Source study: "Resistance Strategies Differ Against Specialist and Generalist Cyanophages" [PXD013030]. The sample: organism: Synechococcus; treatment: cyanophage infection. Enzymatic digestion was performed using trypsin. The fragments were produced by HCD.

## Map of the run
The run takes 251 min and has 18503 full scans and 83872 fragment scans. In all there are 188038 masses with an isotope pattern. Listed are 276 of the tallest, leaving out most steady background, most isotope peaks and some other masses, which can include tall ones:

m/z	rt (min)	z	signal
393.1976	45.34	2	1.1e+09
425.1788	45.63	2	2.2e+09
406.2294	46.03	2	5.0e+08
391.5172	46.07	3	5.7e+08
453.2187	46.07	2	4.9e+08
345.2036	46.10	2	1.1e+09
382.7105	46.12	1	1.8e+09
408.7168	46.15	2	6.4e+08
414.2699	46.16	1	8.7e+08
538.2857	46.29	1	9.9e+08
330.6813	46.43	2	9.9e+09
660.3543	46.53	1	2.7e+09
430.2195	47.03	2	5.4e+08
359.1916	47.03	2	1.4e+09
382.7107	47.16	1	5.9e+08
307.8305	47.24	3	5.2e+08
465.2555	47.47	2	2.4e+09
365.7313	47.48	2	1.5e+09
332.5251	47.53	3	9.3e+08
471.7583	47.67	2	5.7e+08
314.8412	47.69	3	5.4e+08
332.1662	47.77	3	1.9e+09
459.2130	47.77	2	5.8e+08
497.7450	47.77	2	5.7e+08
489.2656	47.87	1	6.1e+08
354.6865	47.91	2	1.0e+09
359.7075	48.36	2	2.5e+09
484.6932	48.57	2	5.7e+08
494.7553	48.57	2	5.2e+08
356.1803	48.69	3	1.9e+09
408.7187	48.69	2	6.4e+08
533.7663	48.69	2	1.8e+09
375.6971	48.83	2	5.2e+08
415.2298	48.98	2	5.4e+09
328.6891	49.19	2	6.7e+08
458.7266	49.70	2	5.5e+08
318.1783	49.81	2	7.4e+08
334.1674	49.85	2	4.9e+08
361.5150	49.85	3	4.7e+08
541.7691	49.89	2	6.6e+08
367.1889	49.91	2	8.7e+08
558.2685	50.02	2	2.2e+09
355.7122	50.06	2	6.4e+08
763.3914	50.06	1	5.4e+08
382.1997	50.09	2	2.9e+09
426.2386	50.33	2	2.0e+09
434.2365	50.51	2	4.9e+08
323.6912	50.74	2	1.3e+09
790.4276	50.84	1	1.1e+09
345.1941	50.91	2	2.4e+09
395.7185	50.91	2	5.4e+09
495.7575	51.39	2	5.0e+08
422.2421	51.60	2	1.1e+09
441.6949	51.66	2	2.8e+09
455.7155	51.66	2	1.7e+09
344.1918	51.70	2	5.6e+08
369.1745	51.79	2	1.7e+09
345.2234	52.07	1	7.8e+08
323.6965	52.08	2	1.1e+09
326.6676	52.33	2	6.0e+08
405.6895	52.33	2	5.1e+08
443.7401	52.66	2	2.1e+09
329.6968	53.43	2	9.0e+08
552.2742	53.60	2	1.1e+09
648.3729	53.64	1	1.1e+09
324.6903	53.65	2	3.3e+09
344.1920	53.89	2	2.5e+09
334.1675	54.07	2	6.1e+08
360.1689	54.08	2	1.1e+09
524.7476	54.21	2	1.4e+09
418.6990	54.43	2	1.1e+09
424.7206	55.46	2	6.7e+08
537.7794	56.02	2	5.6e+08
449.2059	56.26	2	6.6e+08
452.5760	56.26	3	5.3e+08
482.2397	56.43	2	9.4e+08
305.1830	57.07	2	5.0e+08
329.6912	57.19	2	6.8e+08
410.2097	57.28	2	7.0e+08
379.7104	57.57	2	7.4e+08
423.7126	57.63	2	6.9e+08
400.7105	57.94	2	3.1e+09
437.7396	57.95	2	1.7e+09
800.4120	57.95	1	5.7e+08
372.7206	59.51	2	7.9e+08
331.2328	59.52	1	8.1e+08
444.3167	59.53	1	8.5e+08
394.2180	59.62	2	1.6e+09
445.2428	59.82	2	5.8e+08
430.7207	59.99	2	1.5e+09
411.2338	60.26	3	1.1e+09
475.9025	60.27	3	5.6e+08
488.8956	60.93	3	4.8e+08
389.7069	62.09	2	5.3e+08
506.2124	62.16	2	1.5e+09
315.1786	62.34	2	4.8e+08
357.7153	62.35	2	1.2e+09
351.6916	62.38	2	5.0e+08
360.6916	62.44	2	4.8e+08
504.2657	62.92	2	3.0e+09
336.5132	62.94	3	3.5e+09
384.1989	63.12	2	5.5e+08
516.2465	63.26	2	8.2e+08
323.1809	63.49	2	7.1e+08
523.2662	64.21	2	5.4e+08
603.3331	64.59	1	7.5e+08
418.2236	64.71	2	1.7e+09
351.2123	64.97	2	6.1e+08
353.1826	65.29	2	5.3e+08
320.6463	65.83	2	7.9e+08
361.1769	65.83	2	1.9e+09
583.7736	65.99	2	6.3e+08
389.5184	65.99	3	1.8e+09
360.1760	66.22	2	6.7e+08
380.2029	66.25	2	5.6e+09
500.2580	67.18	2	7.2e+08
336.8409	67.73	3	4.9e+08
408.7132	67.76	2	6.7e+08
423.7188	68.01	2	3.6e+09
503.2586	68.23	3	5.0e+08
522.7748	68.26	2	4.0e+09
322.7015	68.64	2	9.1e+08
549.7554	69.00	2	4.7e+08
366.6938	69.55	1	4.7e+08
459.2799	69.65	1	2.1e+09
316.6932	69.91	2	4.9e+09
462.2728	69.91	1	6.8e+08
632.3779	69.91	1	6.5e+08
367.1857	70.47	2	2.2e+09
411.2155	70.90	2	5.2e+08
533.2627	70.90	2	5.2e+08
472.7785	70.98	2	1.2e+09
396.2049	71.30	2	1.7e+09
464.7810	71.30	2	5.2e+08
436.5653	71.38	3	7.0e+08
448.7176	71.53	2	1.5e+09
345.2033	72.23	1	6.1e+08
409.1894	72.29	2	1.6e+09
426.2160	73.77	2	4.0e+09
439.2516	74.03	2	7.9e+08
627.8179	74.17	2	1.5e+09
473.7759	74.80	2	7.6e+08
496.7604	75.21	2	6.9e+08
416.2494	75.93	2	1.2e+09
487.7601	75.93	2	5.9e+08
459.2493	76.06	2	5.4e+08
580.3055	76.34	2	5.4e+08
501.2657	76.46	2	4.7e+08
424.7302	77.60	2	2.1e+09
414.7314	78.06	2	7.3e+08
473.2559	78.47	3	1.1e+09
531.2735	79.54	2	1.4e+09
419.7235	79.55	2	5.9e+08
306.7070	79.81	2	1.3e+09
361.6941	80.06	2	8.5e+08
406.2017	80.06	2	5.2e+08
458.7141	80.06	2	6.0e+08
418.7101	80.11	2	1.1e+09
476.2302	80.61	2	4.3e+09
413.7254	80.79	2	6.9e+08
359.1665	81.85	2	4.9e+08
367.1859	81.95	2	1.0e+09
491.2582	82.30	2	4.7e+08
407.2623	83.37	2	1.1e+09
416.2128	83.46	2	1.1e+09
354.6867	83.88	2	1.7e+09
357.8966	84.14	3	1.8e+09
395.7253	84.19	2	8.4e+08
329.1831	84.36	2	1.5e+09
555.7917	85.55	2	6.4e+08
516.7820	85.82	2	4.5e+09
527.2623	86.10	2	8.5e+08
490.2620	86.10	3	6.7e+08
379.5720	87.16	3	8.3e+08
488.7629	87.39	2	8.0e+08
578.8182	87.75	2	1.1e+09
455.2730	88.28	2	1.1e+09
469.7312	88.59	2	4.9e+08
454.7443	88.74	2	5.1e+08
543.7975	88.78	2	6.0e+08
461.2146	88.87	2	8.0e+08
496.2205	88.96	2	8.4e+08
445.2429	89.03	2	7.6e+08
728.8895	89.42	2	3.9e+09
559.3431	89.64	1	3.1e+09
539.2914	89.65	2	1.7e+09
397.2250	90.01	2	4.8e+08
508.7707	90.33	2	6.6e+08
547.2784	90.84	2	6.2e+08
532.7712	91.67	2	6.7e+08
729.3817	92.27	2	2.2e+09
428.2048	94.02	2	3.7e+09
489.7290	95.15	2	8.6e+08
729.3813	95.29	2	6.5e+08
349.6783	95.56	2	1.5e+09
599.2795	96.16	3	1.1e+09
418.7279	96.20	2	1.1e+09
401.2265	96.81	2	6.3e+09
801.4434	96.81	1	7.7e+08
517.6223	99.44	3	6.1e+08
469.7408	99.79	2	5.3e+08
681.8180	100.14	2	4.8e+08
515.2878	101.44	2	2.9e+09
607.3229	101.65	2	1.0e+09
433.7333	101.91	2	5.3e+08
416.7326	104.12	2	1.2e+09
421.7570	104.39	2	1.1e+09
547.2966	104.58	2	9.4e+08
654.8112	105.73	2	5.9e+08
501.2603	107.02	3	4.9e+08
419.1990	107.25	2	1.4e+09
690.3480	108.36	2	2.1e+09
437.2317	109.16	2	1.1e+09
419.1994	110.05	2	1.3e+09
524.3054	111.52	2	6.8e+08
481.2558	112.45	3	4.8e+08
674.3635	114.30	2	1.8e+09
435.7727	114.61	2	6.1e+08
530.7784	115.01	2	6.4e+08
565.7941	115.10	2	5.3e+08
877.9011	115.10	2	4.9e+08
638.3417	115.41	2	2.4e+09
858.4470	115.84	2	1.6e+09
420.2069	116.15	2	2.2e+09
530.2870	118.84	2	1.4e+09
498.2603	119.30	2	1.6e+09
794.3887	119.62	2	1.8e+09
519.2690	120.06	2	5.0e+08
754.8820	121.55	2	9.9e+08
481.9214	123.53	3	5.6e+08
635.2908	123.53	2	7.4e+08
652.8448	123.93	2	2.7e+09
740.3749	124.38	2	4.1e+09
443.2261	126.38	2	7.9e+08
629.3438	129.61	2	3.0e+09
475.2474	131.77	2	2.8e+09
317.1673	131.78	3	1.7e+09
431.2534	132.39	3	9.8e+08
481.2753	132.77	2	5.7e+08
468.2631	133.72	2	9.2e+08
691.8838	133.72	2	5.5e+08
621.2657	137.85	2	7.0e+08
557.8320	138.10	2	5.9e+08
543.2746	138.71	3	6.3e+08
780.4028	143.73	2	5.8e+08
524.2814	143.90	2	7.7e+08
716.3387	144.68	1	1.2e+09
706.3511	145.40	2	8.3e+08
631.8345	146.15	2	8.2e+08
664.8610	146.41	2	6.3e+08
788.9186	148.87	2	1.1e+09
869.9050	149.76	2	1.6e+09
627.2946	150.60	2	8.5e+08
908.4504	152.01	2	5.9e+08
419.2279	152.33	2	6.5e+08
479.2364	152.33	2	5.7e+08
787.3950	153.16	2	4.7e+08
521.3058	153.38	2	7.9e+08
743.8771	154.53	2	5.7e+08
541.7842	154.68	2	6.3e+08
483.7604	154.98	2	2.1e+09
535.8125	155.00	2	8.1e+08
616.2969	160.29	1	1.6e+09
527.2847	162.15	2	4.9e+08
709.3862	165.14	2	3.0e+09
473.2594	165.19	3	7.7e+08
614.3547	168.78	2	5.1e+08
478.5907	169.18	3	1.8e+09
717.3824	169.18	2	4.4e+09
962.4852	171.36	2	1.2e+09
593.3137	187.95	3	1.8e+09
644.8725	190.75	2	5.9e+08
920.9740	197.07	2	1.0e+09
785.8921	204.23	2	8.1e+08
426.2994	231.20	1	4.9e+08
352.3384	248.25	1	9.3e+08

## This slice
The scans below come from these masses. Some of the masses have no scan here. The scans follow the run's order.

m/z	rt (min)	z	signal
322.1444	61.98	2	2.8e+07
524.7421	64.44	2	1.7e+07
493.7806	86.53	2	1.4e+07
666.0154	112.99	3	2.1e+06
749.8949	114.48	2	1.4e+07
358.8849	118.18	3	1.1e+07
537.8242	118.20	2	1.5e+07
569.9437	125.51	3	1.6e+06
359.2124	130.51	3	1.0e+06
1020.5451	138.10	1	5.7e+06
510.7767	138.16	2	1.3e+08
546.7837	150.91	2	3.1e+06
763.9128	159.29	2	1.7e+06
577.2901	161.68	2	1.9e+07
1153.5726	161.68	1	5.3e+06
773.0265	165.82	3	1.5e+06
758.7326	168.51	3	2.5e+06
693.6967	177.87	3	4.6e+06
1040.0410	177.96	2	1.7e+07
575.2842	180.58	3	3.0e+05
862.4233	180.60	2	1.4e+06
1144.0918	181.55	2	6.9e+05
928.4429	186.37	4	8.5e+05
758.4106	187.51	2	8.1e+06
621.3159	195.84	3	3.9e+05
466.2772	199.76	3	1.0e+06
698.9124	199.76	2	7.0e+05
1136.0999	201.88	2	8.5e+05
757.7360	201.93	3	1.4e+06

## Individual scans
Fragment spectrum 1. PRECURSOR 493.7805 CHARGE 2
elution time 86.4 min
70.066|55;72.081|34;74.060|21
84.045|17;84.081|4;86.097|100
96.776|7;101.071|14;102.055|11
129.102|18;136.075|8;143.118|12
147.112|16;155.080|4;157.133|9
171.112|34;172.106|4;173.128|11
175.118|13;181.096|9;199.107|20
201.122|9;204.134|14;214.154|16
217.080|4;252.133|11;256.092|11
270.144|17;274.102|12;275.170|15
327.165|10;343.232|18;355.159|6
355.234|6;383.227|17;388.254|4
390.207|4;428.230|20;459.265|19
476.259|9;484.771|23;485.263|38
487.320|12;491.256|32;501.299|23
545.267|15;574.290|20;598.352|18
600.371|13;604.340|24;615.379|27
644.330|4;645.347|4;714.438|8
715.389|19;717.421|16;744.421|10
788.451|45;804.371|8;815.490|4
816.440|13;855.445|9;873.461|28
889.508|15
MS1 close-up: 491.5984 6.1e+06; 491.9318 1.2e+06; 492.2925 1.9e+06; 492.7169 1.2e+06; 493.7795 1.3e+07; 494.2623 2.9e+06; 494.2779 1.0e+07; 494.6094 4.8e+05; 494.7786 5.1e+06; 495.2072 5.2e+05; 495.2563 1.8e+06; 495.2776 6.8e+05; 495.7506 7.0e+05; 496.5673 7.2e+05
Rank 1: PTALITGASR
Conf.: 0.90
Identified fragments:
| m/z | ion |
|---|---|
| 70.066 | imm(P) |
| 74.060 | imm(T) |
| 86.097 | imm(L/I) |
| 171.112 | a2 |
| 175.118 | y1 |
| 181.096 | b2-H2O |
| 199.107 | b2 |
| 252.133 | b3-H2O |
| 270.144 | b3 |
| 355.234 | a4 |
| 383.227 | b4 |
| 390.207 | y4 |
| 491.256 | y5 |
| 604.340 | y6 |
| 717.421 | y7 |
| 889.508 | y9 |
Probable second peptide in the scan: GDTVQVIAGK/2 at m/z 494.28, with y1 147.112, y2 204.134, b3 274.102, y3 275.170, y4 388.254, y5 487.320, y6 615.379, y8 815.490

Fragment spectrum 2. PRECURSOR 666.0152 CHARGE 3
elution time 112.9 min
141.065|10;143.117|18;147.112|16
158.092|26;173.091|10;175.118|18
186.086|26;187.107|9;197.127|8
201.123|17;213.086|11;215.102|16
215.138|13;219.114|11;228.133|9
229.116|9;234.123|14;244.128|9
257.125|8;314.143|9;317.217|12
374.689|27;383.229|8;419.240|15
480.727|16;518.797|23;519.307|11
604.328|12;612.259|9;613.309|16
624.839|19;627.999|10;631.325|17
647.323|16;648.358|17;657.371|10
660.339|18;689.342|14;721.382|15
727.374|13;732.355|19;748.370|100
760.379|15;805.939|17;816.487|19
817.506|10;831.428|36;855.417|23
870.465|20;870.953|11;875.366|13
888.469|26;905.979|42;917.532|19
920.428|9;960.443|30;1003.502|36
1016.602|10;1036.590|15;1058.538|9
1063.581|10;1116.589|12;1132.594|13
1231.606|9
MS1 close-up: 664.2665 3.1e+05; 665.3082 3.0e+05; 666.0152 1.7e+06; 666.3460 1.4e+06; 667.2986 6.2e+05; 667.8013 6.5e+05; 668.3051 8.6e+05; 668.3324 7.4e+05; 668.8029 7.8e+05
Rank 1: NAAEK[Carbamidomethyl]RPVLPDPQFNSR
Conf.: 0.35
Identified fragments:
| m/z | ion |
|---|---|
| 158.092 | a2 |
| 175.118 | y1 |
| 186.086 | b2 |
| 257.125 | b3 |
| 374.689 | y6 2+ |
| 480.727 | y8 2+ |
| 518.797 | b9 2+ |
| 624.839 | b11 2+ |
| 627.999 | y16 3+ |
| 660.339 | parent-NH3 3+ |
| 727.374 | b6 |
| 748.370 | y6 |
| 805.939 | y13 2+ |
| 870.465 | y14 2+ |
| 905.979 | y15 2+ |
| 960.443 | y8 |
| 1036.590 | b9 |

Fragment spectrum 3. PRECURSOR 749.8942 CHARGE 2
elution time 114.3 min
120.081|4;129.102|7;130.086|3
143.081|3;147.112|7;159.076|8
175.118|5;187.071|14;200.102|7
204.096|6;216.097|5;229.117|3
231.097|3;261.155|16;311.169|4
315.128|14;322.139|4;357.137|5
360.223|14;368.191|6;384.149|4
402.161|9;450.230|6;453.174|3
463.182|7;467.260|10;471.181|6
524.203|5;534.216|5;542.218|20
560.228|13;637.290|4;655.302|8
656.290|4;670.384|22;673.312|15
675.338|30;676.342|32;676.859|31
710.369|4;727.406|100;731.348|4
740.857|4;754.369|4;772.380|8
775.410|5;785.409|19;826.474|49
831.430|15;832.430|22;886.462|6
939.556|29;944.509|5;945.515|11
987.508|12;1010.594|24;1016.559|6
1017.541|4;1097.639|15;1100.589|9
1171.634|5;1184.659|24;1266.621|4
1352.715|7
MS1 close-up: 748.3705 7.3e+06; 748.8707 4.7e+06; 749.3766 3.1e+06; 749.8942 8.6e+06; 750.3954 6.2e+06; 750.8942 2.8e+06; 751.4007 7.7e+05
Rank 1: DAQSSALVGPNVVNK
Conf.: 0.99
Identified fragments:
| m/z | ion |
|---|---|
| 129.102 | y1-H2O |
| 130.086 | y1-NH3 |
| 147.112 | y1 |
| 159.076 | a2 |
| 187.071 | b2 |
| 200.102 | internal AQ |
| 216.097 | internal QS |
| 261.155 | y2 |
| 311.169 | internal PNV |
| 315.128 | b3 |
| 360.223 | y3 |
| 368.191 | internal VGPN |
| 384.149 | b4-H2O |
| 402.161 | b4 |
| 471.181 | b5-H2O |
| 542.218 | b6-H2O |
| 560.228 | b6 |
| 655.302 | b7-H2O |
| 656.290 | b7-NH3 |
| 670.384 | y6 |
| 673.312 | b7 |
| 727.406 | y7 |
| 754.369 | b8-H2O |
| 772.380 | b8 |
| 826.474 | y8 |
| 939.556 | y9 |
| 1010.594 | y10 |
| 1184.659 | y12 |

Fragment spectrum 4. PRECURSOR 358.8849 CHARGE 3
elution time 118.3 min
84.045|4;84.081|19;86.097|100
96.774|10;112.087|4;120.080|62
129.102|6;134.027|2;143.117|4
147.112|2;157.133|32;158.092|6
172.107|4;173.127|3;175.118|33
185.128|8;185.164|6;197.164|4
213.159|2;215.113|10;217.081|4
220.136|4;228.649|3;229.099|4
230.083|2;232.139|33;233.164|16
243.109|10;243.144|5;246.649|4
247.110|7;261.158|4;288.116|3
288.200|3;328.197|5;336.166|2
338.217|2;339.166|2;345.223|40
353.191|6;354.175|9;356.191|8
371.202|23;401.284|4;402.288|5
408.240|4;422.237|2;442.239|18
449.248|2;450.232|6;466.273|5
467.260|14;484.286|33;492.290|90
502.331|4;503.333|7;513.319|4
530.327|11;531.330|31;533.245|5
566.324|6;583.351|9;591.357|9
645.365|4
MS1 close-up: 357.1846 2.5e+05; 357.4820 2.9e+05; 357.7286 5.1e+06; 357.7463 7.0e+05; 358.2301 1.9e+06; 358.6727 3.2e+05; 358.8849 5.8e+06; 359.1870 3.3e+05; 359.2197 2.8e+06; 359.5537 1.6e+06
Rank 1: KNQLVFIGR
Conf.: 0.99
Identified fragments:
| m/z | ion |
|---|---|
| 84.045 | imm(Q-NH3) |
| 84.081 | imm(K-NH3) |
| 86.097 | imm(L/I) |
| 112.087 | imm(R-NH3) |
| 120.080 | imm(F) |
| 158.092 | y1-NH3 |
| 175.118 | y1 |
| 185.164 | internal LV-CO |
| 213.159 | internal LV |
| 215.113 | y2-NH3 |
| 232.139 | y2 |
| 233.164 | internal FI-CO |
| 243.109 | internal NQ |
| 243.144 | b2 |
| 246.649 | y4 2+ |
| 261.158 | internal FI |
| 328.197 | y3-NH3 |
| 345.223 | y3 |
| 353.191 | b3-H2O |
| 354.175 | b3-NH3 |
| 356.191 | internal NQL |
| 371.202 | b3 |
| 408.240 | y7-NH3 2+ |
| 466.273 | b4-H2O |
| 467.260 | b4-NH3 |
| 484.286 | b4 |
| 492.290 | y4 |
| 566.324 | b5-NH3 |
| 583.351 | b5 |
| 591.357 | y5 |

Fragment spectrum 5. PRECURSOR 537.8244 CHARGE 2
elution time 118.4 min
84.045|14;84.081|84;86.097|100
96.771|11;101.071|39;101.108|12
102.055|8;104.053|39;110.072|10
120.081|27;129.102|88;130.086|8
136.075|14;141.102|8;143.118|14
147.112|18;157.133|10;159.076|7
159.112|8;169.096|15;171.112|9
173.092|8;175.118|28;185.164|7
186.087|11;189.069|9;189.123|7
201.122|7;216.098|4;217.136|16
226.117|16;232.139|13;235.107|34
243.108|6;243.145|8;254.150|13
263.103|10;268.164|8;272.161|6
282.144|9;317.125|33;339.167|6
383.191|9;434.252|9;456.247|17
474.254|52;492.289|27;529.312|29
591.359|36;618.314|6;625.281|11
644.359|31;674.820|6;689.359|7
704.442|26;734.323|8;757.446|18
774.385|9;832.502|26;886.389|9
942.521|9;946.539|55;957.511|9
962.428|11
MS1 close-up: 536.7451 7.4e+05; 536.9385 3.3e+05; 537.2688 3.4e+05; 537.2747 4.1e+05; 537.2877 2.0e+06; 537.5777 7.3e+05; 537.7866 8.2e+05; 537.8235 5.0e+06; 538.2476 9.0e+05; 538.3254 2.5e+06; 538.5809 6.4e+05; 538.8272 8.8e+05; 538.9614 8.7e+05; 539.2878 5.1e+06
Same neutral mass as scan 4, in a different charge state and at about the same time. Recurring here: that scan's b2, y1, y2, y4 and y5.
Rank 1: KNQLVFIGR
Conf.: 0.99
Identified fragments:
| m/z | ion |
|---|---|
| 84.045 | imm(Q-NH3) |
| 84.081 | imm(K-NH3) |
| 86.097 | imm(L/I) |
| 101.071 | imm(Q) |
| 101.108 | a1 |
| 120.081 | imm(F) |
| 175.118 | y1 |
| 226.117 | b2-NH3 |
| 232.139 | y2 |
| 243.145 | b2 |
| 492.289 | y4 |
| 529.312 | parent-NH3 2+ |
| 591.359 | y5 |
| 704.442 | y6 |
| 832.502 | y7 |
| 946.539 | y8 |

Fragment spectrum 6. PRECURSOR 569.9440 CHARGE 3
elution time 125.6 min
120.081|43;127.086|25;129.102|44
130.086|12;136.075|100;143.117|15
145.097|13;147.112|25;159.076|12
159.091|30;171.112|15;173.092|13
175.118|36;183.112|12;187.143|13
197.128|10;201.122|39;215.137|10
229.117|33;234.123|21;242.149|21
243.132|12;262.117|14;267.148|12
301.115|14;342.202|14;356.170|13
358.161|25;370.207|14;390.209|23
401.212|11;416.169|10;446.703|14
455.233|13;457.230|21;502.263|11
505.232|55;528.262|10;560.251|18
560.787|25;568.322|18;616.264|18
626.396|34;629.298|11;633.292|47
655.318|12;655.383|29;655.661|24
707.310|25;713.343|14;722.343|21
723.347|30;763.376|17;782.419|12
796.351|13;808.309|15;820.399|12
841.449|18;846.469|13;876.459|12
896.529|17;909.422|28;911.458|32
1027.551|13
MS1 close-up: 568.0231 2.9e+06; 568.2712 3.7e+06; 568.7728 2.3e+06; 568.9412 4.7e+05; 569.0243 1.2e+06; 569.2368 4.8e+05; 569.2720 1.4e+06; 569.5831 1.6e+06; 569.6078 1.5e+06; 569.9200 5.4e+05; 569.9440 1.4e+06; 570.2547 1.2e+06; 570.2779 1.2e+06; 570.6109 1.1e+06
Rank 1: FAHVLVDEYQDTNR via the M+1 peak
Conf.: 0.99
Identified fragments:
| m/z | ion |
|---|---|
| 120.081 | imm(F) |
| 136.075 | imm(Y) |
| 175.118 | y1 |
| 356.170 | b3 |
| 390.209 | y3 |
| 455.233 | b4 |
| 457.230 | internal LVDE |
| 505.232 | y4 |
| 568.322 | b5 |
| 616.264 | y5-NH3 |
| 633.292 | y5 |
| 782.419 | b7 |
| 796.351 | y6 |
| 911.458 | b8 |

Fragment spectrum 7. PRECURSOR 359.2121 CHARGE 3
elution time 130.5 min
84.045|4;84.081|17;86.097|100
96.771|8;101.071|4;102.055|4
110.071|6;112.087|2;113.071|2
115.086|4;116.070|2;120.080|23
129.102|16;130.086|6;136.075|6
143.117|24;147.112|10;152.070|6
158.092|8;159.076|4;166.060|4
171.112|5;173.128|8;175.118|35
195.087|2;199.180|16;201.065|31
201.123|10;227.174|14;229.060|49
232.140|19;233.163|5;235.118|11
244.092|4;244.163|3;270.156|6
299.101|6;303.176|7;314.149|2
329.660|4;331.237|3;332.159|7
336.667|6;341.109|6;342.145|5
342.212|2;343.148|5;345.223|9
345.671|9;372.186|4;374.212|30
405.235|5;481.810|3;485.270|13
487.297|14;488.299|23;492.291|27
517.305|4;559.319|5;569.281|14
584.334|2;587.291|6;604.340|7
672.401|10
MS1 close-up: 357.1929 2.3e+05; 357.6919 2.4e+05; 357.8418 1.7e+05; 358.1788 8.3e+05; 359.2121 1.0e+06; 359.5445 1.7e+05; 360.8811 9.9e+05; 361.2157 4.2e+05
Relative to scan 5, the neutral mass is about 0.98 Da heavier. Shared peaks include that scan's y1, y2 and y4.
Rank 1: KN[Deamidated]QLVFIGR
Conf.: 0.90
Also possible: KNQ[Deamidated]LVFIGR (0.05)
Identified fragments (first sequence):
| m/z | ion |
|---|---|
| 84.045 | imm(Q-NH3) |
| 84.081 | imm(K-NH3) |
| 86.097 | imm(L/I) |
| 101.071 | imm(Q) |
| 112.087 | imm(R-NH3) |
| 120.080 | imm(F) |
| 158.092 | y1-NH3 |
| 175.118 | y1 |
| 232.140 | y2 |
| 345.223 | y3 |
| 372.186 | b3 |
| 485.270 | b4 |
| 492.291 | y4 |
| 584.334 | b5 |

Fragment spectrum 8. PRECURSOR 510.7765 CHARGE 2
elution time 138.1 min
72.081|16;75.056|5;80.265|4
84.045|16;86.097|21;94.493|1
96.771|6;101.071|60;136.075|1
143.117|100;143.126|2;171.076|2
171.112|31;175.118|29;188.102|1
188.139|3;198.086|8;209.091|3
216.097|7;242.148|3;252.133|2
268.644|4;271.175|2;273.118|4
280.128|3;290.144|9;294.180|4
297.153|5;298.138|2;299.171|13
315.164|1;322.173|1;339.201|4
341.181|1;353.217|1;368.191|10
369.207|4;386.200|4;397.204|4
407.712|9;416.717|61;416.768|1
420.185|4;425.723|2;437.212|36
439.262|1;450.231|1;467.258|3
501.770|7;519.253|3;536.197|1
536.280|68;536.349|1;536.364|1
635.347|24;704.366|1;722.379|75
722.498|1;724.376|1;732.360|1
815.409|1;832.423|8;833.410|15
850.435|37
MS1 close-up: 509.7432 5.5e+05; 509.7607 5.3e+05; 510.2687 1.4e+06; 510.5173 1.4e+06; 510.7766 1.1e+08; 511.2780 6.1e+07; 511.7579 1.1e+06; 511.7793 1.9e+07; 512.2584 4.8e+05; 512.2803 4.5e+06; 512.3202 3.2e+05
Rank 1: GIQSVVFDR
Conf.: 0.99
Identified fragments:
| m/z | ion |
|---|---|
| 72.081 | imm(V) |
| 84.045 | imm(Q-NH3) |
| 86.097 | imm(L/I) |
| 101.071 | imm(Q) |
| 143.117 | a2 |
| 171.112 | b2 |
| 175.118 | y1 |
| 188.102 | internal QS-CO |
| 198.086 | internal QS-H2O |
| 216.097 | internal QS |
| 242.148 | internal IQ |
| 268.644 | y4 2+ |
| 271.175 | a3 |
| 273.118 | y2-NH3 |
| 290.144 | y2 |
| 297.153 | internal QSV-H2O |
| 299.171 | b3 |
| 315.164 | internal QSV |
| 368.191 | b4-H2O |
| 386.200 | b4 |
| 416.717 | y7-H2O 2+ |
| 420.185 | y3-NH3 |
| 425.723 | y7 2+ |
| 437.212 | y3 |
| 467.258 | b5-H2O |
| 501.770 | parent-H2O 2+ |
| 519.253 | y4-NH3 |
| 536.280 | y4 |
| 635.347 | y5 |
| 704.366 | y6-H2O |
| 722.379 | y6 |
| 832.423 | y7-H2O |
| 833.410 | y7-NH3 |
| 850.435 | y7 |

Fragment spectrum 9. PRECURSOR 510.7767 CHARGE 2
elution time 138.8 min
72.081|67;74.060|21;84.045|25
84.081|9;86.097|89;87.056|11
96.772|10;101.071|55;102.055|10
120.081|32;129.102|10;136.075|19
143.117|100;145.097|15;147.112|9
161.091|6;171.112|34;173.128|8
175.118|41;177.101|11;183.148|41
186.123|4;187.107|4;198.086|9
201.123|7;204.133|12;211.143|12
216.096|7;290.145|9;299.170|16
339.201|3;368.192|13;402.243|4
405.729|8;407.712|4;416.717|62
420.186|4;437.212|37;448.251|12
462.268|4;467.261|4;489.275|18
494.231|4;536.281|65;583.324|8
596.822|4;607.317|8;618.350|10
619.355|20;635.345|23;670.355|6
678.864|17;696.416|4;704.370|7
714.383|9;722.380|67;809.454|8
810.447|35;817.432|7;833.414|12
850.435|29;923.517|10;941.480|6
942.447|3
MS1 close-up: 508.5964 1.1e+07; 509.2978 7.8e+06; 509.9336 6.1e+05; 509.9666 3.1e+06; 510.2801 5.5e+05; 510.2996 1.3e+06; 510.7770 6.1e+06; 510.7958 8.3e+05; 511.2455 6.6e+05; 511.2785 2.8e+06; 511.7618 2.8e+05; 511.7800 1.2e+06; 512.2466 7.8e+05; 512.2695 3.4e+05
The same precursor as scan 8. The peaks in common include scan 8's b3, y1, y2, y3, y4, y5, y6 and y7.
Rank 1: GIQSVVFDR
Conf.: 0.99
Identified fragments:
| m/z | ion |
|---|---|
| 72.081 | imm(V) |
| 84.045 | imm(Q-NH3) |
| 86.097 | imm(L/I) |
| 101.071 | imm(Q) |
| 120.081 | imm(F) |
| 143.117 | a2 |
| 171.112 | b2 |
| 175.118 | y1 |
| 187.107 | internal SV |
| 198.086 | internal QS-H2O |
| 216.096 | internal QS |
| 290.145 | y2 |
| 299.170 | b3 |
| 368.192 | b4-H2O |
| 416.717 | y7-H2O 2+ |
| 420.186 | y3-NH3 |
| 437.212 | y3 |
| 467.261 | b5-H2O |
| 536.281 | y4 |
| 635.345 | y5 |
| 704.370 | y6-H2O |
| 714.383 | b7-NH3 |
| 722.380 | y6 |
| 833.414 | y7-NH3 |
| 850.435 | y7 |

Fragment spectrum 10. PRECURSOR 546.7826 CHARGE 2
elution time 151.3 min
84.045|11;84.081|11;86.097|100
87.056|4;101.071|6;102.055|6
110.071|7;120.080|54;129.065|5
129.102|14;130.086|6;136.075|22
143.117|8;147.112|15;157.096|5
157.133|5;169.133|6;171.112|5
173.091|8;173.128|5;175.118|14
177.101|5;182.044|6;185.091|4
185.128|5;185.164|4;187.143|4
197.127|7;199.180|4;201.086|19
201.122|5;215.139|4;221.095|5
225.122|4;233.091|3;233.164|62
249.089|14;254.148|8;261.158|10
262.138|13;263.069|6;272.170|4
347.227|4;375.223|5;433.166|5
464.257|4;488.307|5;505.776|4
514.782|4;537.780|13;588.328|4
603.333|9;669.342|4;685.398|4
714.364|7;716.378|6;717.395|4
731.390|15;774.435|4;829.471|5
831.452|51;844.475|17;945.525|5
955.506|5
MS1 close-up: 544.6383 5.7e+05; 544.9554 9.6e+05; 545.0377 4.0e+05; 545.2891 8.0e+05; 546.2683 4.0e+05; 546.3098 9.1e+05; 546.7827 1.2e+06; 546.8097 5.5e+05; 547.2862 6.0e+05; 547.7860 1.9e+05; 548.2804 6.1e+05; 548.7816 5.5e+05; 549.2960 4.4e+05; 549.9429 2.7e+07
Rank 1: M[Oxidation]TLQDLIDK
Conf.: 0.99
Identified fragments:
| m/z | ion |
|---|---|
| 84.045 | imm(Q-NH3) |
| 84.081 | imm(K-NH3) |
| 86.097 | imm(L/I) |
| 101.071 | imm(Q) |
| 129.102 | y1-H2O |
| 130.086 | y1-NH3 |
| 147.112 | y1 |
| 185.091 | b2-CH4SO |
| 221.095 | a2 |
| 249.089 | b2 |
| 262.138 | y2 |
| 375.223 | y3 |
| 464.257 | y8-H2O 2+ |
| 488.307 | y4 |
| 514.782 | parent-CH4SO 2+ |
| 537.780 | parent-H2O 2+ |
| 603.333 | y5 |
| 714.364 | y6-NH3 |
| 731.390 | y6 |
| 844.475 | y7 |
| 945.525 | y8 |

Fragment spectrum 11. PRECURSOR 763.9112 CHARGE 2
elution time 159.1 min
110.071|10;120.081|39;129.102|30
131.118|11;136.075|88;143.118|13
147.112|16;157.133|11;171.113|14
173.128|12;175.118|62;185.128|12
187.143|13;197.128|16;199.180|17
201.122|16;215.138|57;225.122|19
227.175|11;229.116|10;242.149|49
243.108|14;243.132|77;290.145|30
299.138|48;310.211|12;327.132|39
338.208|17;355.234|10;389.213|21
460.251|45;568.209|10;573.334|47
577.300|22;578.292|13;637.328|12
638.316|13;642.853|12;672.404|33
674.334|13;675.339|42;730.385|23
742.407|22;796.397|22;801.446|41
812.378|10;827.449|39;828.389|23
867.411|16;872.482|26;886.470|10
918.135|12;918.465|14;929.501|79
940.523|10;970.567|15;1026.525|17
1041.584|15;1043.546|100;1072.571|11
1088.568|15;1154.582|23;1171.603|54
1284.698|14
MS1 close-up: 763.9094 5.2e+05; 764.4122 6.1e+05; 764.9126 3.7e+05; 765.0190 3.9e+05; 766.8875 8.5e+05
Rank 1: ELLQNGAEVLAVDR
Conf.: 0.99
Identified fragments:
| m/z | ion |
|---|---|
| 143.118 | internal AV-CO |
| 157.133 | internal LA-CO |
| 171.113 | internal AV |
| 175.118 | y1 |
| 185.128 | internal LA |
| 199.180 | internal LL-CO |
| 201.122 | internal EV-CO |
| 215.138 | a2 |
| 225.122 | b2-H2O |
| 227.175 | internal LL |
| 229.116 | internal EV |
| 242.149 | internal LQ |
| 243.108 | internal QN |
| 243.132 | b2 |
| 290.145 | y2 |
| 338.208 | b3-H2O |
| 355.234 | internal LLQ |
| 389.213 | y3 |
| 460.251 | y4 |
| 573.334 | y5 |
| 577.300 | y11-H2O 2+ |
| 637.328 | b6-H2O |
| 638.316 | b6-NH3 |
| 642.853 | y12 2+ |
| 672.404 | y6 |
| 801.446 | y7 |
| 872.482 | y8 |
| 929.501 | y9 |
| 1026.525 | y10-NH3 |
| 1043.546 | y10 |
| 1154.582 | y11-NH3 |
| 1171.603 | y11 |
| 1284.698 | y12 |

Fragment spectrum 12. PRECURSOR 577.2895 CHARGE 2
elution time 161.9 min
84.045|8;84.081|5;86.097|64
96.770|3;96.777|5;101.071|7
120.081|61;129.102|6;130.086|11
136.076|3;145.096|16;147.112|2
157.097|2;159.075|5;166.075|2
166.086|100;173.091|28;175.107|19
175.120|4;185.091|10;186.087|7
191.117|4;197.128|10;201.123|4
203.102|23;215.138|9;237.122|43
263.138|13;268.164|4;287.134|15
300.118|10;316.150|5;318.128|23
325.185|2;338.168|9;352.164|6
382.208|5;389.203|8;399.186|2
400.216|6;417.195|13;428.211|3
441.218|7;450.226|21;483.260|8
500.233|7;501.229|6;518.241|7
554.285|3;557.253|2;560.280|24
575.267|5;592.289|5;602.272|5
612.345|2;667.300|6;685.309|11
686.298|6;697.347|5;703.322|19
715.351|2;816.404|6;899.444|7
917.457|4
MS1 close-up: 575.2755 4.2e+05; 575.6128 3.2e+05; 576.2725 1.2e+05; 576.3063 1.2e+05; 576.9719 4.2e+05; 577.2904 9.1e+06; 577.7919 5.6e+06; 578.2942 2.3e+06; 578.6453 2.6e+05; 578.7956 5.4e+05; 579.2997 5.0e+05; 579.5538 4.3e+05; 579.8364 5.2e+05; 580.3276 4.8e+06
Rank 1: TTDVTGQITAF
Conf.: 0.99
Identified fragments:
| m/z | ion |
|---|---|
| 84.045 | imm(Q-NH3) |
| 86.097 | imm(L/I) |
| 101.071 | imm(Q) |
| 120.081 | imm(F) |
| 145.096 | internal TA-CO |
| 159.075 | internal TG |
| 166.086 | y1 |
| 173.091 | internal TA |
| 175.107 | a2 |
| 185.091 | b2-H2O |
| 186.087 | internal GQ |
| 197.128 | internal IT-H2O |
| 201.123 | internal VT |
| 203.102 | b2 |
| 215.138 | internal IT |
| 237.122 | y2 |
| 287.134 | internal TGQ |
| 300.118 | b3-H2O |
| 316.150 | internal TDV |
| 318.128 | b3 |
| 338.168 | y3 |
| 389.203 | a4 |
| 399.186 | b4-H2O |
| 400.216 | internal TGQI |
| 417.195 | b4 |
| 500.233 | b5-H2O |
| 518.241 | b5 |
| 557.253 | b6-H2O |
| 575.267 | b6 |
| 685.309 | b7-H2O |
| 686.298 | b7-NH3 |
| 703.322 | b7 |
| 816.404 | b8 |
| 899.444 | b9-H2O |
| 917.457 | b9 |

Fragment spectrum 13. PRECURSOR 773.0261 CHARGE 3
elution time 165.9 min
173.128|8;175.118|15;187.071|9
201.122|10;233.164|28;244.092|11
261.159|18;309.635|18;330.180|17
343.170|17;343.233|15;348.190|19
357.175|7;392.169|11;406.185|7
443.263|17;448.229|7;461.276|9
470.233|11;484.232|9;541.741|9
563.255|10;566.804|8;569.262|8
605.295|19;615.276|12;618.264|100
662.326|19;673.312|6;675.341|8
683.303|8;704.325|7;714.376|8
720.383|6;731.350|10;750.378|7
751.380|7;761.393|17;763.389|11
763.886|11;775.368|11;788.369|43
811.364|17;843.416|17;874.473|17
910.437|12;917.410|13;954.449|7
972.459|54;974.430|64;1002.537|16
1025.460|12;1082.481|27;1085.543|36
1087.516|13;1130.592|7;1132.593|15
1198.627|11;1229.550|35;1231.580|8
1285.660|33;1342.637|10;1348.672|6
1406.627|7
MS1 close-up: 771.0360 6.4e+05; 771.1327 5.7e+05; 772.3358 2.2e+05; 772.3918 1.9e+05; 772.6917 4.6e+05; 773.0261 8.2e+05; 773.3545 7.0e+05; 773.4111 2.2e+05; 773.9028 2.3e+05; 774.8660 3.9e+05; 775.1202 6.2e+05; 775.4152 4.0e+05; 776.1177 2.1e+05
Rank 1: RADPENQVDGFLGEGLPEGC[Carbamidomethyl]R via the M+1 peak
Conf.: 0.99
Identified fragments:
| m/z | ion |
|---|---|
| 175.118 | y1 |
| 187.071 | internal AD |
| 233.164 | internal FL-CO |
| 244.092 | internal EN |
| 261.159 | internal FL |
| 309.635 | y5 2+ |
| 343.170 | b3 |
| 357.175 | y6-H2O 2+ |
| 392.169 | y3 |
| 406.185 | b7 2+ |
| 541.741 | b10 2+ |
| 569.262 | b5 |
| 615.276 | b11 2+ |
| 618.264 | y5 |
| 683.303 | b6 |
| 731.350 | y6 |
| 788.369 | y7 |
| 811.364 | b7 |
| 910.437 | b8 |
| 917.410 | y8 |
| 974.430 | y9 |
| 1025.460 | b9 |
| 1082.481 | b10 |
| 1087.516 | y10 |
| 1229.550 | b11 |
| 1342.637 | b12 |
| 1406.627 | y13 |

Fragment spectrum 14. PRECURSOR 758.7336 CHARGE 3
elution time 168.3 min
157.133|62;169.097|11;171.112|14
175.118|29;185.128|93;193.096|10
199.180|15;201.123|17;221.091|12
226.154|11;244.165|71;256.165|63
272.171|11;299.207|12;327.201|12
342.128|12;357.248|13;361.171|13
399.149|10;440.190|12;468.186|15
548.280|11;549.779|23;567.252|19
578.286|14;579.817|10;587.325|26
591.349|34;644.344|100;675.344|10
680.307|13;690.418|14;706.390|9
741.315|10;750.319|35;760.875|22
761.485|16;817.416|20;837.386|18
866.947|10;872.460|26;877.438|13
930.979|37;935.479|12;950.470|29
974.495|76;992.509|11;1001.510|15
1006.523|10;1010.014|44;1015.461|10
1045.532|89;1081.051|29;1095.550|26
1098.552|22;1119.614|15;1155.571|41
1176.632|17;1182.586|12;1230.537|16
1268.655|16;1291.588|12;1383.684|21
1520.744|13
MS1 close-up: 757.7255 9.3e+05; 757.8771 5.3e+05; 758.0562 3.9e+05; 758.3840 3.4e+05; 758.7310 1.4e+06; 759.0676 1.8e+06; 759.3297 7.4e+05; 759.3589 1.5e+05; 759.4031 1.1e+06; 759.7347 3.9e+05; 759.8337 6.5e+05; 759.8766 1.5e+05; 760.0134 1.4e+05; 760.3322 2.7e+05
Rank 1: LAAASGAVLHDLGPEDLGGGQGLR
Conf.: 0.99
Identified fragments:
| m/z | ion |
|---|---|
| 157.133 | a2 |
| 171.112 | internal AV |
| 175.118 | y1 |
| 185.128 | b2 |
| 256.165 | b3 |
| 299.207 | a4 |
| 327.201 | b4 |
| 342.128 | internal PED |
| 399.149 | internal GPED |
| 549.779 | y11 2+ |
| 578.286 | y12 2+ |
| 579.817 | b13-H2O 2+ |
| 587.325 | y6 |
| 644.344 | y7 |
| 760.875 | y15 2+ |
| 817.416 | y16 2+ |
| 866.947 | y17 2+ |
| 872.460 | y9 |
| 930.979 | y19 2+ |
| 974.495 | y20 2+ |
| 1006.523 | b11 |
| 1010.014 | y21 2+ |
| 1045.532 | y22 2+ |
| 1081.051 | y23 2+ |
| 1098.552 | y11 |
| 1119.614 | b12 |
| 1155.571 | y12 |
| 1176.632 | b13 |
| 1268.655 | y13 |
| 1383.684 | y14 |
| 1520.744 | y15 |

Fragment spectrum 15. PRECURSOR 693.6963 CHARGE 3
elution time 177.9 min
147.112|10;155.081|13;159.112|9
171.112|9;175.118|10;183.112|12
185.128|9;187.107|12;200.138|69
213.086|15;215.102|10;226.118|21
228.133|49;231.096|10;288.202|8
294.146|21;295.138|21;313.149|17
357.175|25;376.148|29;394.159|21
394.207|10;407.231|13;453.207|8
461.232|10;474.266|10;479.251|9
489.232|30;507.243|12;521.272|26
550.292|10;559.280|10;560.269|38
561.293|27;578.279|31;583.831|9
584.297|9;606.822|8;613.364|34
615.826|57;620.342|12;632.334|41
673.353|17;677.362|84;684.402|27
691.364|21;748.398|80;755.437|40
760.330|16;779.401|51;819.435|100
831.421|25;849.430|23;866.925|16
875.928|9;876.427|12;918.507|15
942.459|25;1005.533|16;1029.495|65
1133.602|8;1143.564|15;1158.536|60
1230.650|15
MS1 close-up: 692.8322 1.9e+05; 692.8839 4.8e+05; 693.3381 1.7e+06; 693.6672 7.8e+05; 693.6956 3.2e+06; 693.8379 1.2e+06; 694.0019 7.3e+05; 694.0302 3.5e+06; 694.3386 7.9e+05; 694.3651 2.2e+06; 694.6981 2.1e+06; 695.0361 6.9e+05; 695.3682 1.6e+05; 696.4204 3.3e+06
Rank 1: ETYLALGTPGASVAAGVNLM[Oxidation]K
Conf.: 0.99
Identified fragments:
| m/z | ion |
|---|---|
| 147.112 | y1 |
| 155.081 | internal PG |
| 159.112 | internal SV-CO |
| 171.112 | internal LG |
| 185.128 | internal LA |
| 187.107 | internal SV |
| 200.138 | internal NL-CO |
| 213.086 | b2-H2O |
| 226.118 | internal PGA |
| 228.133 | internal NL |
| 231.096 | b2 |
| 294.146 | y2 |
| 313.149 | internal GTPG |
| 376.148 | b3-H2O |
| 394.159 | b3 |
| 407.231 | y3 |
| 479.251 | a4 |
| 489.232 | b4-H2O |
| 507.243 | b4 |
| 521.272 | y4 |
| 560.269 | b5-H2O |
| 578.279 | b5 |
| 583.831 | y13-CH4SO 2+ |
| 606.822 | y13-H2O 2+ |
| 613.364 | y6-CH4SO |
| 615.826 | y13 2+ |
| 620.342 | y5 |
| 673.353 | b6-H2O |
| 677.362 | y6 |
| 684.402 | y7-CH4SO |
| 691.364 | b6 |
| 755.437 | y8-CH4SO |
| 819.435 | y8 |
| 831.421 | b8-H2O |
| 849.430 | b8 |
| 918.507 | y9 |
| 1005.533 | y10 |
| 1133.602 | y12 |
| 1143.564 | b12-H2O |
| 1230.650 | y13 |

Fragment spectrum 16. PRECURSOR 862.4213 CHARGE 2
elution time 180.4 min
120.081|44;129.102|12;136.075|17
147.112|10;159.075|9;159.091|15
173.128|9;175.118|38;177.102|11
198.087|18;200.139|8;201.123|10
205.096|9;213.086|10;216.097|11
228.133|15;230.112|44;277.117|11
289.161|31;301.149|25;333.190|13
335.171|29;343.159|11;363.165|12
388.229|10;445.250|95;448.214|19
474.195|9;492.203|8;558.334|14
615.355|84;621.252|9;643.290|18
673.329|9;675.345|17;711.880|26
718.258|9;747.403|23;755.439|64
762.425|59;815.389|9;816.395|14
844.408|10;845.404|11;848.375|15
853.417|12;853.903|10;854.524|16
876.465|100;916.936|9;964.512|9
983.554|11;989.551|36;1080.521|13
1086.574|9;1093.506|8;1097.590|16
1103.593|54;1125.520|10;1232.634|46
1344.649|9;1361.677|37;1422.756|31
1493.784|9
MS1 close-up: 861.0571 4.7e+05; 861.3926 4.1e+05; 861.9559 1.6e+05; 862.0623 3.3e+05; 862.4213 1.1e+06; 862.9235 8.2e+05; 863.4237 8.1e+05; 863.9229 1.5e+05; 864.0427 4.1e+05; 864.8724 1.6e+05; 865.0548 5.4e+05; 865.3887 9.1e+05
Rank 1: ASGFEENLNFGIGVNR
Conf.: 0.99
Identified fragments:
| m/z | ion |
|---|---|
| 120.081 | imm(F) |
| 159.075 | b2 |
| 175.118 | y1 |
| 177.102 | internal GF-CO |
| 198.087 | b3-H2O |
| 200.139 | internal NL-CO |
| 205.096 | internal GF |
| 216.097 | b3 |
| 228.133 | internal NL |
| 277.117 | internal FE |
| 289.161 | y2 |
| 335.171 | a4 |
| 363.165 | b4 |
| 388.229 | y3 |
| 445.250 | y4 |
| 474.195 | b5-H2O |
| 492.203 | b5 |
| 558.334 | y5 |
| 615.355 | y6 |
| 621.252 | b6 |
| 762.425 | y7 |
| 848.375 | b8 |
| 853.417 | parent-H2O 2+ |
| 853.903 | parent-NH3 2+ |
| 876.465 | y8 |
| 989.551 | y9 |
| 1086.574 | y10-NH3 |
| 1103.593 | y10 |
| 1232.634 | y11 |
| 1344.649 | y12-NH3 |
| 1361.677 | y12 |

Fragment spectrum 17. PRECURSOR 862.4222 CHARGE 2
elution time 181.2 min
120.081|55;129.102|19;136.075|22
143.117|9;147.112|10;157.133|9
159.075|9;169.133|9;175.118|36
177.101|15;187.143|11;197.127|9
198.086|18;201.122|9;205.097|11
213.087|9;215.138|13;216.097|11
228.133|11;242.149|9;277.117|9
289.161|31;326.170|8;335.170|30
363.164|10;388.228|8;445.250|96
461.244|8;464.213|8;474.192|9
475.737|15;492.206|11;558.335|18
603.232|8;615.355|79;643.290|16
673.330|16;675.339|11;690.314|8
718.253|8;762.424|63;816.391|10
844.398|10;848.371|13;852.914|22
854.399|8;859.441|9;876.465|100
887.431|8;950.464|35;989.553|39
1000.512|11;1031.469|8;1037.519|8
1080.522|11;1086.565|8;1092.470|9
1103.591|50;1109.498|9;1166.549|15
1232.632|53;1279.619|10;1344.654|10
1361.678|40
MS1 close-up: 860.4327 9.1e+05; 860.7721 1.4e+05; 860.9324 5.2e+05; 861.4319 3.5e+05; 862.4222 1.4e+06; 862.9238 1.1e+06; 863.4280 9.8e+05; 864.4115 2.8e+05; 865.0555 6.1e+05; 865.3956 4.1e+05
Same precursor as scan 16. Recurring here: scan 16's y5, y6, y7, y8, y9, y10, y11 and y12.
Rank 1: ASGFEENLNFGIGVNR
Conf.: 0.99
Identified fragments:
| m/z | ion |
|---|---|
| 120.081 | imm(F) |
| 159.075 | b2 |
| 175.118 | y1 |
| 177.101 | internal GF-CO |
| 198.086 | b3-H2O |
| 205.097 | internal GF |
| 216.097 | b3 |
| 228.133 | internal NL |
| 277.117 | internal FE |
| 289.161 | y2 |
| 335.170 | a4 |
| 363.164 | b4 |
| 388.228 | y3 |
| 445.250 | y4 |
| 464.213 | a5 |
| 474.192 | b5-H2O |
| 492.206 | b5 |
| 558.335 | y5 |
| 603.232 | b6-H2O |
| 615.355 | y6 |
| 762.424 | y7 |
| 848.371 | b8 |
| 859.441 | y8-NH3 |
| 876.465 | y8 |
| 989.553 | y9 |
| 1086.565 | y10-NH3 |
| 1092.470 | b10-NH3 |
| 1103.591 | y10 |
| 1109.498 | b10 |
| 1232.632 | y11 |
| 1344.654 | y12-NH3 |
| 1361.678 | y12 |

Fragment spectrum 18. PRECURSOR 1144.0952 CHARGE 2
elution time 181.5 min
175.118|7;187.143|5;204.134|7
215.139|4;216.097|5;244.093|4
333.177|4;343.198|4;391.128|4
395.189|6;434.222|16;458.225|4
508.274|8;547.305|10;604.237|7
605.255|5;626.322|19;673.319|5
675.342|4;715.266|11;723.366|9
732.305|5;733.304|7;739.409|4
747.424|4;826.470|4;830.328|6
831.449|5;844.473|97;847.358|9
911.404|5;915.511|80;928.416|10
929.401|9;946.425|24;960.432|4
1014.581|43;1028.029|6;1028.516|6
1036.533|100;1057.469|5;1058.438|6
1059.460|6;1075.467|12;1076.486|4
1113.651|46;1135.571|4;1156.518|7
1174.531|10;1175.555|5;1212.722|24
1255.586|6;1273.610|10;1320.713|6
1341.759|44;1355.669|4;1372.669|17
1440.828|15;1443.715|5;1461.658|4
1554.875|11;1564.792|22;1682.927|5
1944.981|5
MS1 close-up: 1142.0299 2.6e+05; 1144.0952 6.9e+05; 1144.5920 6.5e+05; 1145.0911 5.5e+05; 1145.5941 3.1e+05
Rank 1: TIQDM[Oxidation]QNVEVVVAPSLLTEGK
Conf.: 0.99
Identified fragments:
| m/z | ion |
|---|---|
| 187.143 | a2 |
| 204.134 | y2 |
| 215.139 | b2 |
| 216.097 | internal QD-CO |
| 244.093 | internal QD |
| 333.177 | y3 |
| 343.198 | b3 |
| 391.128 | internal QDM[Oxidation] |
| 434.222 | y4 |
| 458.225 | b4 |
| 547.305 | y5 |
| 605.255 | b5 |
| 747.424 | y7 |
| 826.470 | y8-H2O |
| 830.328 | b7-NH3 |
| 844.473 | y8 |
| 847.358 | b7 |
| 915.511 | y9 |
| 928.416 | b8-H2O |
| 929.401 | b8-NH3 |
| 946.425 | b8 |
| 1014.581 | y10 |
| 1028.029 | y19-H2O 2+ |
| 1028.516 | y19-NH3 2+ |
| 1057.469 | b9-H2O |
| 1058.438 | b9-NH3 |
| 1075.467 | b9 |
| 1113.651 | y11 |
| 1135.571 | parent-NH3 2+ |
| 1156.518 | b10-H2O |
| 1174.531 | b10 |
| 1212.722 | y12 |
| 1255.586 | b11-H2O |
| 1273.610 | b11 |
| 1341.759 | y13 |
| 1372.669 | b12 |
| 1440.828 | y14 |
| 1443.715 | b13 |
| 1554.875 | y15 |
| 1682.927 | y16 |
| 1944.981 | y18 |

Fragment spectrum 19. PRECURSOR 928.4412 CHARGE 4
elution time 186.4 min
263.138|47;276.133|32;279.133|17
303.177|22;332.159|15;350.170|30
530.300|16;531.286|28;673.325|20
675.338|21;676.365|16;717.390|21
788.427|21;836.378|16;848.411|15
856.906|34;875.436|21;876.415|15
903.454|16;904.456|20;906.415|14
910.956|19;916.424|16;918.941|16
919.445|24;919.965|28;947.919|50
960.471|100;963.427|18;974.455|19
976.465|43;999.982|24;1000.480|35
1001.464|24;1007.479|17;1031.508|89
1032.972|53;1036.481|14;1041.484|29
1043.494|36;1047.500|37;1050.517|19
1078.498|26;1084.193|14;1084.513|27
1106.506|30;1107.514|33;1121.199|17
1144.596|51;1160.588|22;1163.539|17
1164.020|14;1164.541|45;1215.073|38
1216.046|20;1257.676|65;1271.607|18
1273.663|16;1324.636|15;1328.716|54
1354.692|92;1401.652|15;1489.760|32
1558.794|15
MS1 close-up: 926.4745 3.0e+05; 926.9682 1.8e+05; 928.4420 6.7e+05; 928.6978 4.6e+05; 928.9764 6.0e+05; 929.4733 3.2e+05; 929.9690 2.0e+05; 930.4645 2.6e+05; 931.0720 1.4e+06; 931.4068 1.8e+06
Rank 1: ALFQ[Deamidated]ETVDYTLTNQSGGDFHGQHLANTSFAGAVGR
Conf.: 0.60
Also possible: ALFQETVDYTLTNQSGGDFHGQHLANTSFAGAVGR via the M+1 peak (0.25)
Identified fragments (first sequence):
| m/z | ion |
|---|---|
| 530.300 | y6 |
| 673.325 | b6-H2O |
| 848.411 | y9-NH3 |
| 974.455 | y28 3+ |
| 999.982 | y20 2+ |
| 1000.480 | y20 2+ isotope |
| 1007.479 | y29 3+ |
| 1043.494 | y21 2+ |
| 1050.517 | y11 |
| 1084.193 | y31 3+ |
| 1107.514 | y22 2+ |
| 1164.541 | y23 2+ |
| 1215.073 | y24 2+ |
| 1271.607 | y25 2+ |

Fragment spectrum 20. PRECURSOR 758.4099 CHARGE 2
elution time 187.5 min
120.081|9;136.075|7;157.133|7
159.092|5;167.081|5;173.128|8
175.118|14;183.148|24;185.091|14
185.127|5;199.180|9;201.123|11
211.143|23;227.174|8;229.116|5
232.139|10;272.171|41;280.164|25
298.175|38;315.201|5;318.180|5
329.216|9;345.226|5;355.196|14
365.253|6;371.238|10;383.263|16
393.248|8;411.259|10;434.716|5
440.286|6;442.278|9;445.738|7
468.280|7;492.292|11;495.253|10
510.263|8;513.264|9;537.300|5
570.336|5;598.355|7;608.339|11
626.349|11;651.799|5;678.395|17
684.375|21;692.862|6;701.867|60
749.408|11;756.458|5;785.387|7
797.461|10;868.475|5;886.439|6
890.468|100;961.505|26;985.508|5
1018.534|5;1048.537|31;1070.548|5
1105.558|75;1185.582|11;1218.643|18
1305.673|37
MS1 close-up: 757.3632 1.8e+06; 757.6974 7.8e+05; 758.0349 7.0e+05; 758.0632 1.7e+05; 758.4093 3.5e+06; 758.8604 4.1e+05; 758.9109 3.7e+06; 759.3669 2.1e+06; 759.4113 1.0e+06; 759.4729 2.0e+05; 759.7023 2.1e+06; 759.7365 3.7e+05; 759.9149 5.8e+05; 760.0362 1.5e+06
Rank 1: LPSLGSAPDSVFLGR
Conf.: 0.99
Identified fragments:
| m/z | ion |
|---|---|
| 120.081 | imm(F) |
| 167.081 | internal PS-H2O |
| 173.128 | internal SL-CO |
| 175.118 | y1 |
| 183.148 | a2 |
| 185.091 | internal PS |
| 201.123 | internal SL |
| 211.143 | b2 |
| 232.139 | y2 |
| 280.164 | b3-H2O |
| 298.175 | b3 |
| 318.180 | internal FLG |
| 345.226 | y3 |
| 355.196 | internal PSLG |
| 383.263 | a4 |
| 393.248 | b4-H2O |
| 411.259 | b4 |
| 440.286 | a5 |
| 445.738 | y8 2+ |
| 468.280 | b5 |
| 492.292 | y4 |
| 513.264 | internal PSLGSA |
| 537.300 | b6-H2O |
| 598.355 | a7 |
| 608.339 | b7-H2O |
| 626.349 | b7 |
| 678.395 | y6 |
| 692.862 | y14-H2O 2+ |
| 701.867 | y14 2+ |
| 749.408 | parent-H2O 2+ |
| 890.468 | y8 |
| 961.505 | y9 |
| 1048.537 | y10 |
| 1105.558 | y11 |
| 1218.643 | y12 |
| 1305.673 | y13 |

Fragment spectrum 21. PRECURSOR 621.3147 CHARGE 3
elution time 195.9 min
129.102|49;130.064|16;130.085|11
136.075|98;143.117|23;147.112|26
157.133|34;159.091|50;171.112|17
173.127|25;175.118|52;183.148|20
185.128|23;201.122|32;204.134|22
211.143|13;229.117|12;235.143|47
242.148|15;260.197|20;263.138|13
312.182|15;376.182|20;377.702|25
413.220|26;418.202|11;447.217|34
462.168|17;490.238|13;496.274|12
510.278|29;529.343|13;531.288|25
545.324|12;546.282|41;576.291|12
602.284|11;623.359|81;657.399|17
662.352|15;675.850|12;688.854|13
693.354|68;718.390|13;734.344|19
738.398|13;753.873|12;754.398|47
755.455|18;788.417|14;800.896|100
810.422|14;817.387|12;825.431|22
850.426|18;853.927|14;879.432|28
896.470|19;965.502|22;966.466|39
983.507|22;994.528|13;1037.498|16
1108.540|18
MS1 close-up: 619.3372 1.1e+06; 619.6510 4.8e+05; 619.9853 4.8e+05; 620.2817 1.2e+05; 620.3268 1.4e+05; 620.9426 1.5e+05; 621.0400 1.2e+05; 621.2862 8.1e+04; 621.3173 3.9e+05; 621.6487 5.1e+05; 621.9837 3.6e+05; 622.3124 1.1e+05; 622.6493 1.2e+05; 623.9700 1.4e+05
Rank 1: RNPAALMAASWFVAGDGK
Conf.: 0.99
Identified fragments:
| m/z | ion |
|---|---|
| 129.102 | y1-H2O |
| 130.085 | y1-NH3 |
| 143.117 | internal VA-CO |
| 147.112 | y1 |
| 157.133 | internal AL-CO |
| 159.091 | imm(W) |
| 171.112 | internal VA |
| 185.128 | internal AL |
| 204.134 | y2 |
| 312.182 | b6 2+ |
| 376.182 | y4 |
| 377.702 | b7 2+ |
| 413.220 | b8 2+ |
| 447.217 | y5 |
| 510.278 | b5 |
| 546.282 | y6 |
| 576.291 | b11-H2O 2+ |
| 623.359 | b6 |
| 693.354 | y7 |
| 754.398 | b7 |
| 825.431 | b8 |
| 879.432 | y8 |
| 896.470 | b9 |
| 965.502 | b10-H2O |
| 966.466 | y9 |
| 983.507 | b10 |
| 1037.498 | y10 |
| 1108.540 | y11 |

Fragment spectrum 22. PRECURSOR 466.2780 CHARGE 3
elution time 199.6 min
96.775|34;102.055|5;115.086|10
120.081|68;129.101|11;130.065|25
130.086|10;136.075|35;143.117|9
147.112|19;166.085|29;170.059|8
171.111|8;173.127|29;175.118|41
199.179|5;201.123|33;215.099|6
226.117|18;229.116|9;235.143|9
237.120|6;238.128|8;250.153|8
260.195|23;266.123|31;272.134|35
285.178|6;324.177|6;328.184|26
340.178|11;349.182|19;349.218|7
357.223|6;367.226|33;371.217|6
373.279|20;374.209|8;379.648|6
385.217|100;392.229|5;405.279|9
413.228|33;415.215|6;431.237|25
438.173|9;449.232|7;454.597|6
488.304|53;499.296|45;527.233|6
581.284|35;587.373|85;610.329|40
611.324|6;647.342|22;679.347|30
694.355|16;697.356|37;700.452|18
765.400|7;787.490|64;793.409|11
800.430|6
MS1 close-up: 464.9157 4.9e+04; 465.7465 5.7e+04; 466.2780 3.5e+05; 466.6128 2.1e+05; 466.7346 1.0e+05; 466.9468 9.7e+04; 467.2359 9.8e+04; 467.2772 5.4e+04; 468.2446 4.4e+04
Rank 1: DRIPQSLVDLLK
Conf.: 0.99
Identified fragments:
| m/z | ion |
|---|---|
| 129.101 | y1-H2O |
| 130.086 | y1-NH3 |
| 147.112 | y1 |
| 173.127 | internal SL-CO |
| 201.123 | internal SL |
| 215.099 | internal VD |
| 226.117 | internal PQ |
| 229.116 | internal DL |
| 260.195 | y2 |
| 272.134 | b2 |
| 328.184 | internal LVD |
| 340.178 | b6-H2O 2+ |
| 349.182 | b6 2+ |
| 357.223 | a3 |
| 373.279 | y3 |
| 385.217 | b3 |
| 415.215 | internal SLVD |
| 488.304 | y4 |
| 587.373 | y5 |
| 610.329 | b5 |
| 679.347 | b6-H2O |
| 697.356 | b6 |
| 700.452 | y6 |
| 787.490 | y7 |
| 793.409 | b7-NH3 |

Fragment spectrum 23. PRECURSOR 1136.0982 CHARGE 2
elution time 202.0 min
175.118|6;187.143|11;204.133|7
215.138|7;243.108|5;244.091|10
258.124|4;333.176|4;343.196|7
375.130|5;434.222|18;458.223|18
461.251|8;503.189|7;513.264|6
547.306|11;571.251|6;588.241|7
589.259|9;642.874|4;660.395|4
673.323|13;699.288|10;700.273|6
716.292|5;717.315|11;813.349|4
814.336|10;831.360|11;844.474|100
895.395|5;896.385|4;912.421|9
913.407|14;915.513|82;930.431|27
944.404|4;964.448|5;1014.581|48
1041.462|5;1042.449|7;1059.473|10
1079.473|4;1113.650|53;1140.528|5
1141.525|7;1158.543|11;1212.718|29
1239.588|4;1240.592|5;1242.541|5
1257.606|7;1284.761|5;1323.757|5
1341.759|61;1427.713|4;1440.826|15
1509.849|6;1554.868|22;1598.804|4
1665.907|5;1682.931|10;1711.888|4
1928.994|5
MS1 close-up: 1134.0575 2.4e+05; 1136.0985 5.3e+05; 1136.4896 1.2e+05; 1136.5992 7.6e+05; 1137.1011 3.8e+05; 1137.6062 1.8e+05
Against scan 18, the neutral mass is about 15.99 Da lighter. The peaks in common include scan 18's y9, y10, y11, y12, y13, y14, y15 and y16. Shifted by that mass: that scan's b5 to 589.259, b7 to 831.360, b8 to 930.431, b9 to 1059.473, b10 to 1158.543.
Rank 1: TIQDMQNVEVVVAPSLLTEGK
Conf.: 0.99
Identified fragments:
| m/z | ion |
|---|---|
| 187.143 | a2 |
| 204.133 | y2 |
| 215.138 | b2 |
| 243.108 | internal QN |
| 244.091 | internal QD |
| 333.176 | y3 |
| 343.196 | b3 |
| 375.130 | internal QDM |
| 434.222 | y4 |
| 458.223 | b4 |
| 503.189 | internal QDMQ |
| 547.306 | y5 |
| 571.251 | b5-H2O |
| 589.259 | b5 |
| 660.395 | y6 |
| 717.315 | b6 |
| 813.349 | b7-H2O |
| 814.336 | b7-NH3 |
| 831.360 | b7 |
| 844.474 | y8 |
| 912.421 | b8-H2O |
| 913.407 | b8-NH3 |
| 915.513 | y9 |
| 930.431 | b8 |
| 1014.581 | y10 |
| 1041.462 | b9-H2O |
| 1042.449 | b9-NH3 |
| 1059.473 | b9 |
| 1113.650 | y11 |
| 1140.528 | b10-H2O |
| 1141.525 | b10-NH3 |
| 1158.543 | b10 |
| 1212.718 | y12 |
| 1239.588 | b11-H2O |
| 1240.592 | b11-NH3 |
| 1257.606 | b11 |
| 1323.757 | y13-H2O |
| 1341.759 | y13 |
| 1427.713 | b13 |
| 1440.826 | y14 |
| 1554.868 | y15 |
| 1665.907 | y16-NH3 |
| 1682.931 | y16 |
| 1928.994 | y18 |

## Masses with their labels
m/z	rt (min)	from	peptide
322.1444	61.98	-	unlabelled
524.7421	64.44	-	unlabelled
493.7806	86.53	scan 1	PTALITGASR
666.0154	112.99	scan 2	NAAEK[Carbamidomethyl]RPVLPDPQFNSR (only a guess)
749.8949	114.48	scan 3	DAQSSALVGPNVVNK
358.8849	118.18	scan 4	KNQLVFIGR
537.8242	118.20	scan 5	KNQLVFIGR
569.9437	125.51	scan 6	FAHVLVDEYQDTNR via the M+1 peak
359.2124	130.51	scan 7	KN[Deamidated]QLVFIGR (site uncertain)
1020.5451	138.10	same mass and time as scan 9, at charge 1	GIQSVVFDR
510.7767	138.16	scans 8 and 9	GIQSVVFDR
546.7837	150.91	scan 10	M[Oxidation]TLQDLIDK
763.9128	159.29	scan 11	ELLQNGAEVLAVDR
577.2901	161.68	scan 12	TTDVTGQITAF
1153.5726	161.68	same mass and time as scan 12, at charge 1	TTDVTGQITAF
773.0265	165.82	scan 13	RADPENQVDGFLGEGLPEGC[Carbamidomethyl]R via the M+1 peak
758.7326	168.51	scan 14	LAAASGAVLHDLGPEDLGGGQGLR
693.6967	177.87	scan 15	ETYLALGTPGASVAAGVNLM[Oxidation]K
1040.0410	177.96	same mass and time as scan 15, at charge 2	ETYLALGTPGASVAAGVNLM[Oxidation]K
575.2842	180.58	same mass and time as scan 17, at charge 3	ASGFEENLNFGIGVNR
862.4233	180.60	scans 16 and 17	ASGFEENLNFGIGVNR
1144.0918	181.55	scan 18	TIQDM[Oxidation]QNVEVVVAPSLLTEGK
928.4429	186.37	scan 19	ALFQ[Deamidated]ETVDYTLTNQSGGDFHGQHLANTSFAGAVGR (uncertain)
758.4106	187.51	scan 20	LPSLGSAPDSVFLGR
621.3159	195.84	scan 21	RNPAALMAASWFVAGDGK
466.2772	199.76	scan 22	DRIPQSLVDLLK
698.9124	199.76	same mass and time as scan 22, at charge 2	DRIPQSLVDLLK
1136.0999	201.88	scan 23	TIQDMQNVEVVVAPSLLTEGK
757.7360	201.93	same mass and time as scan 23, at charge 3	TIQDMQNVEVVVAPSLLTEGK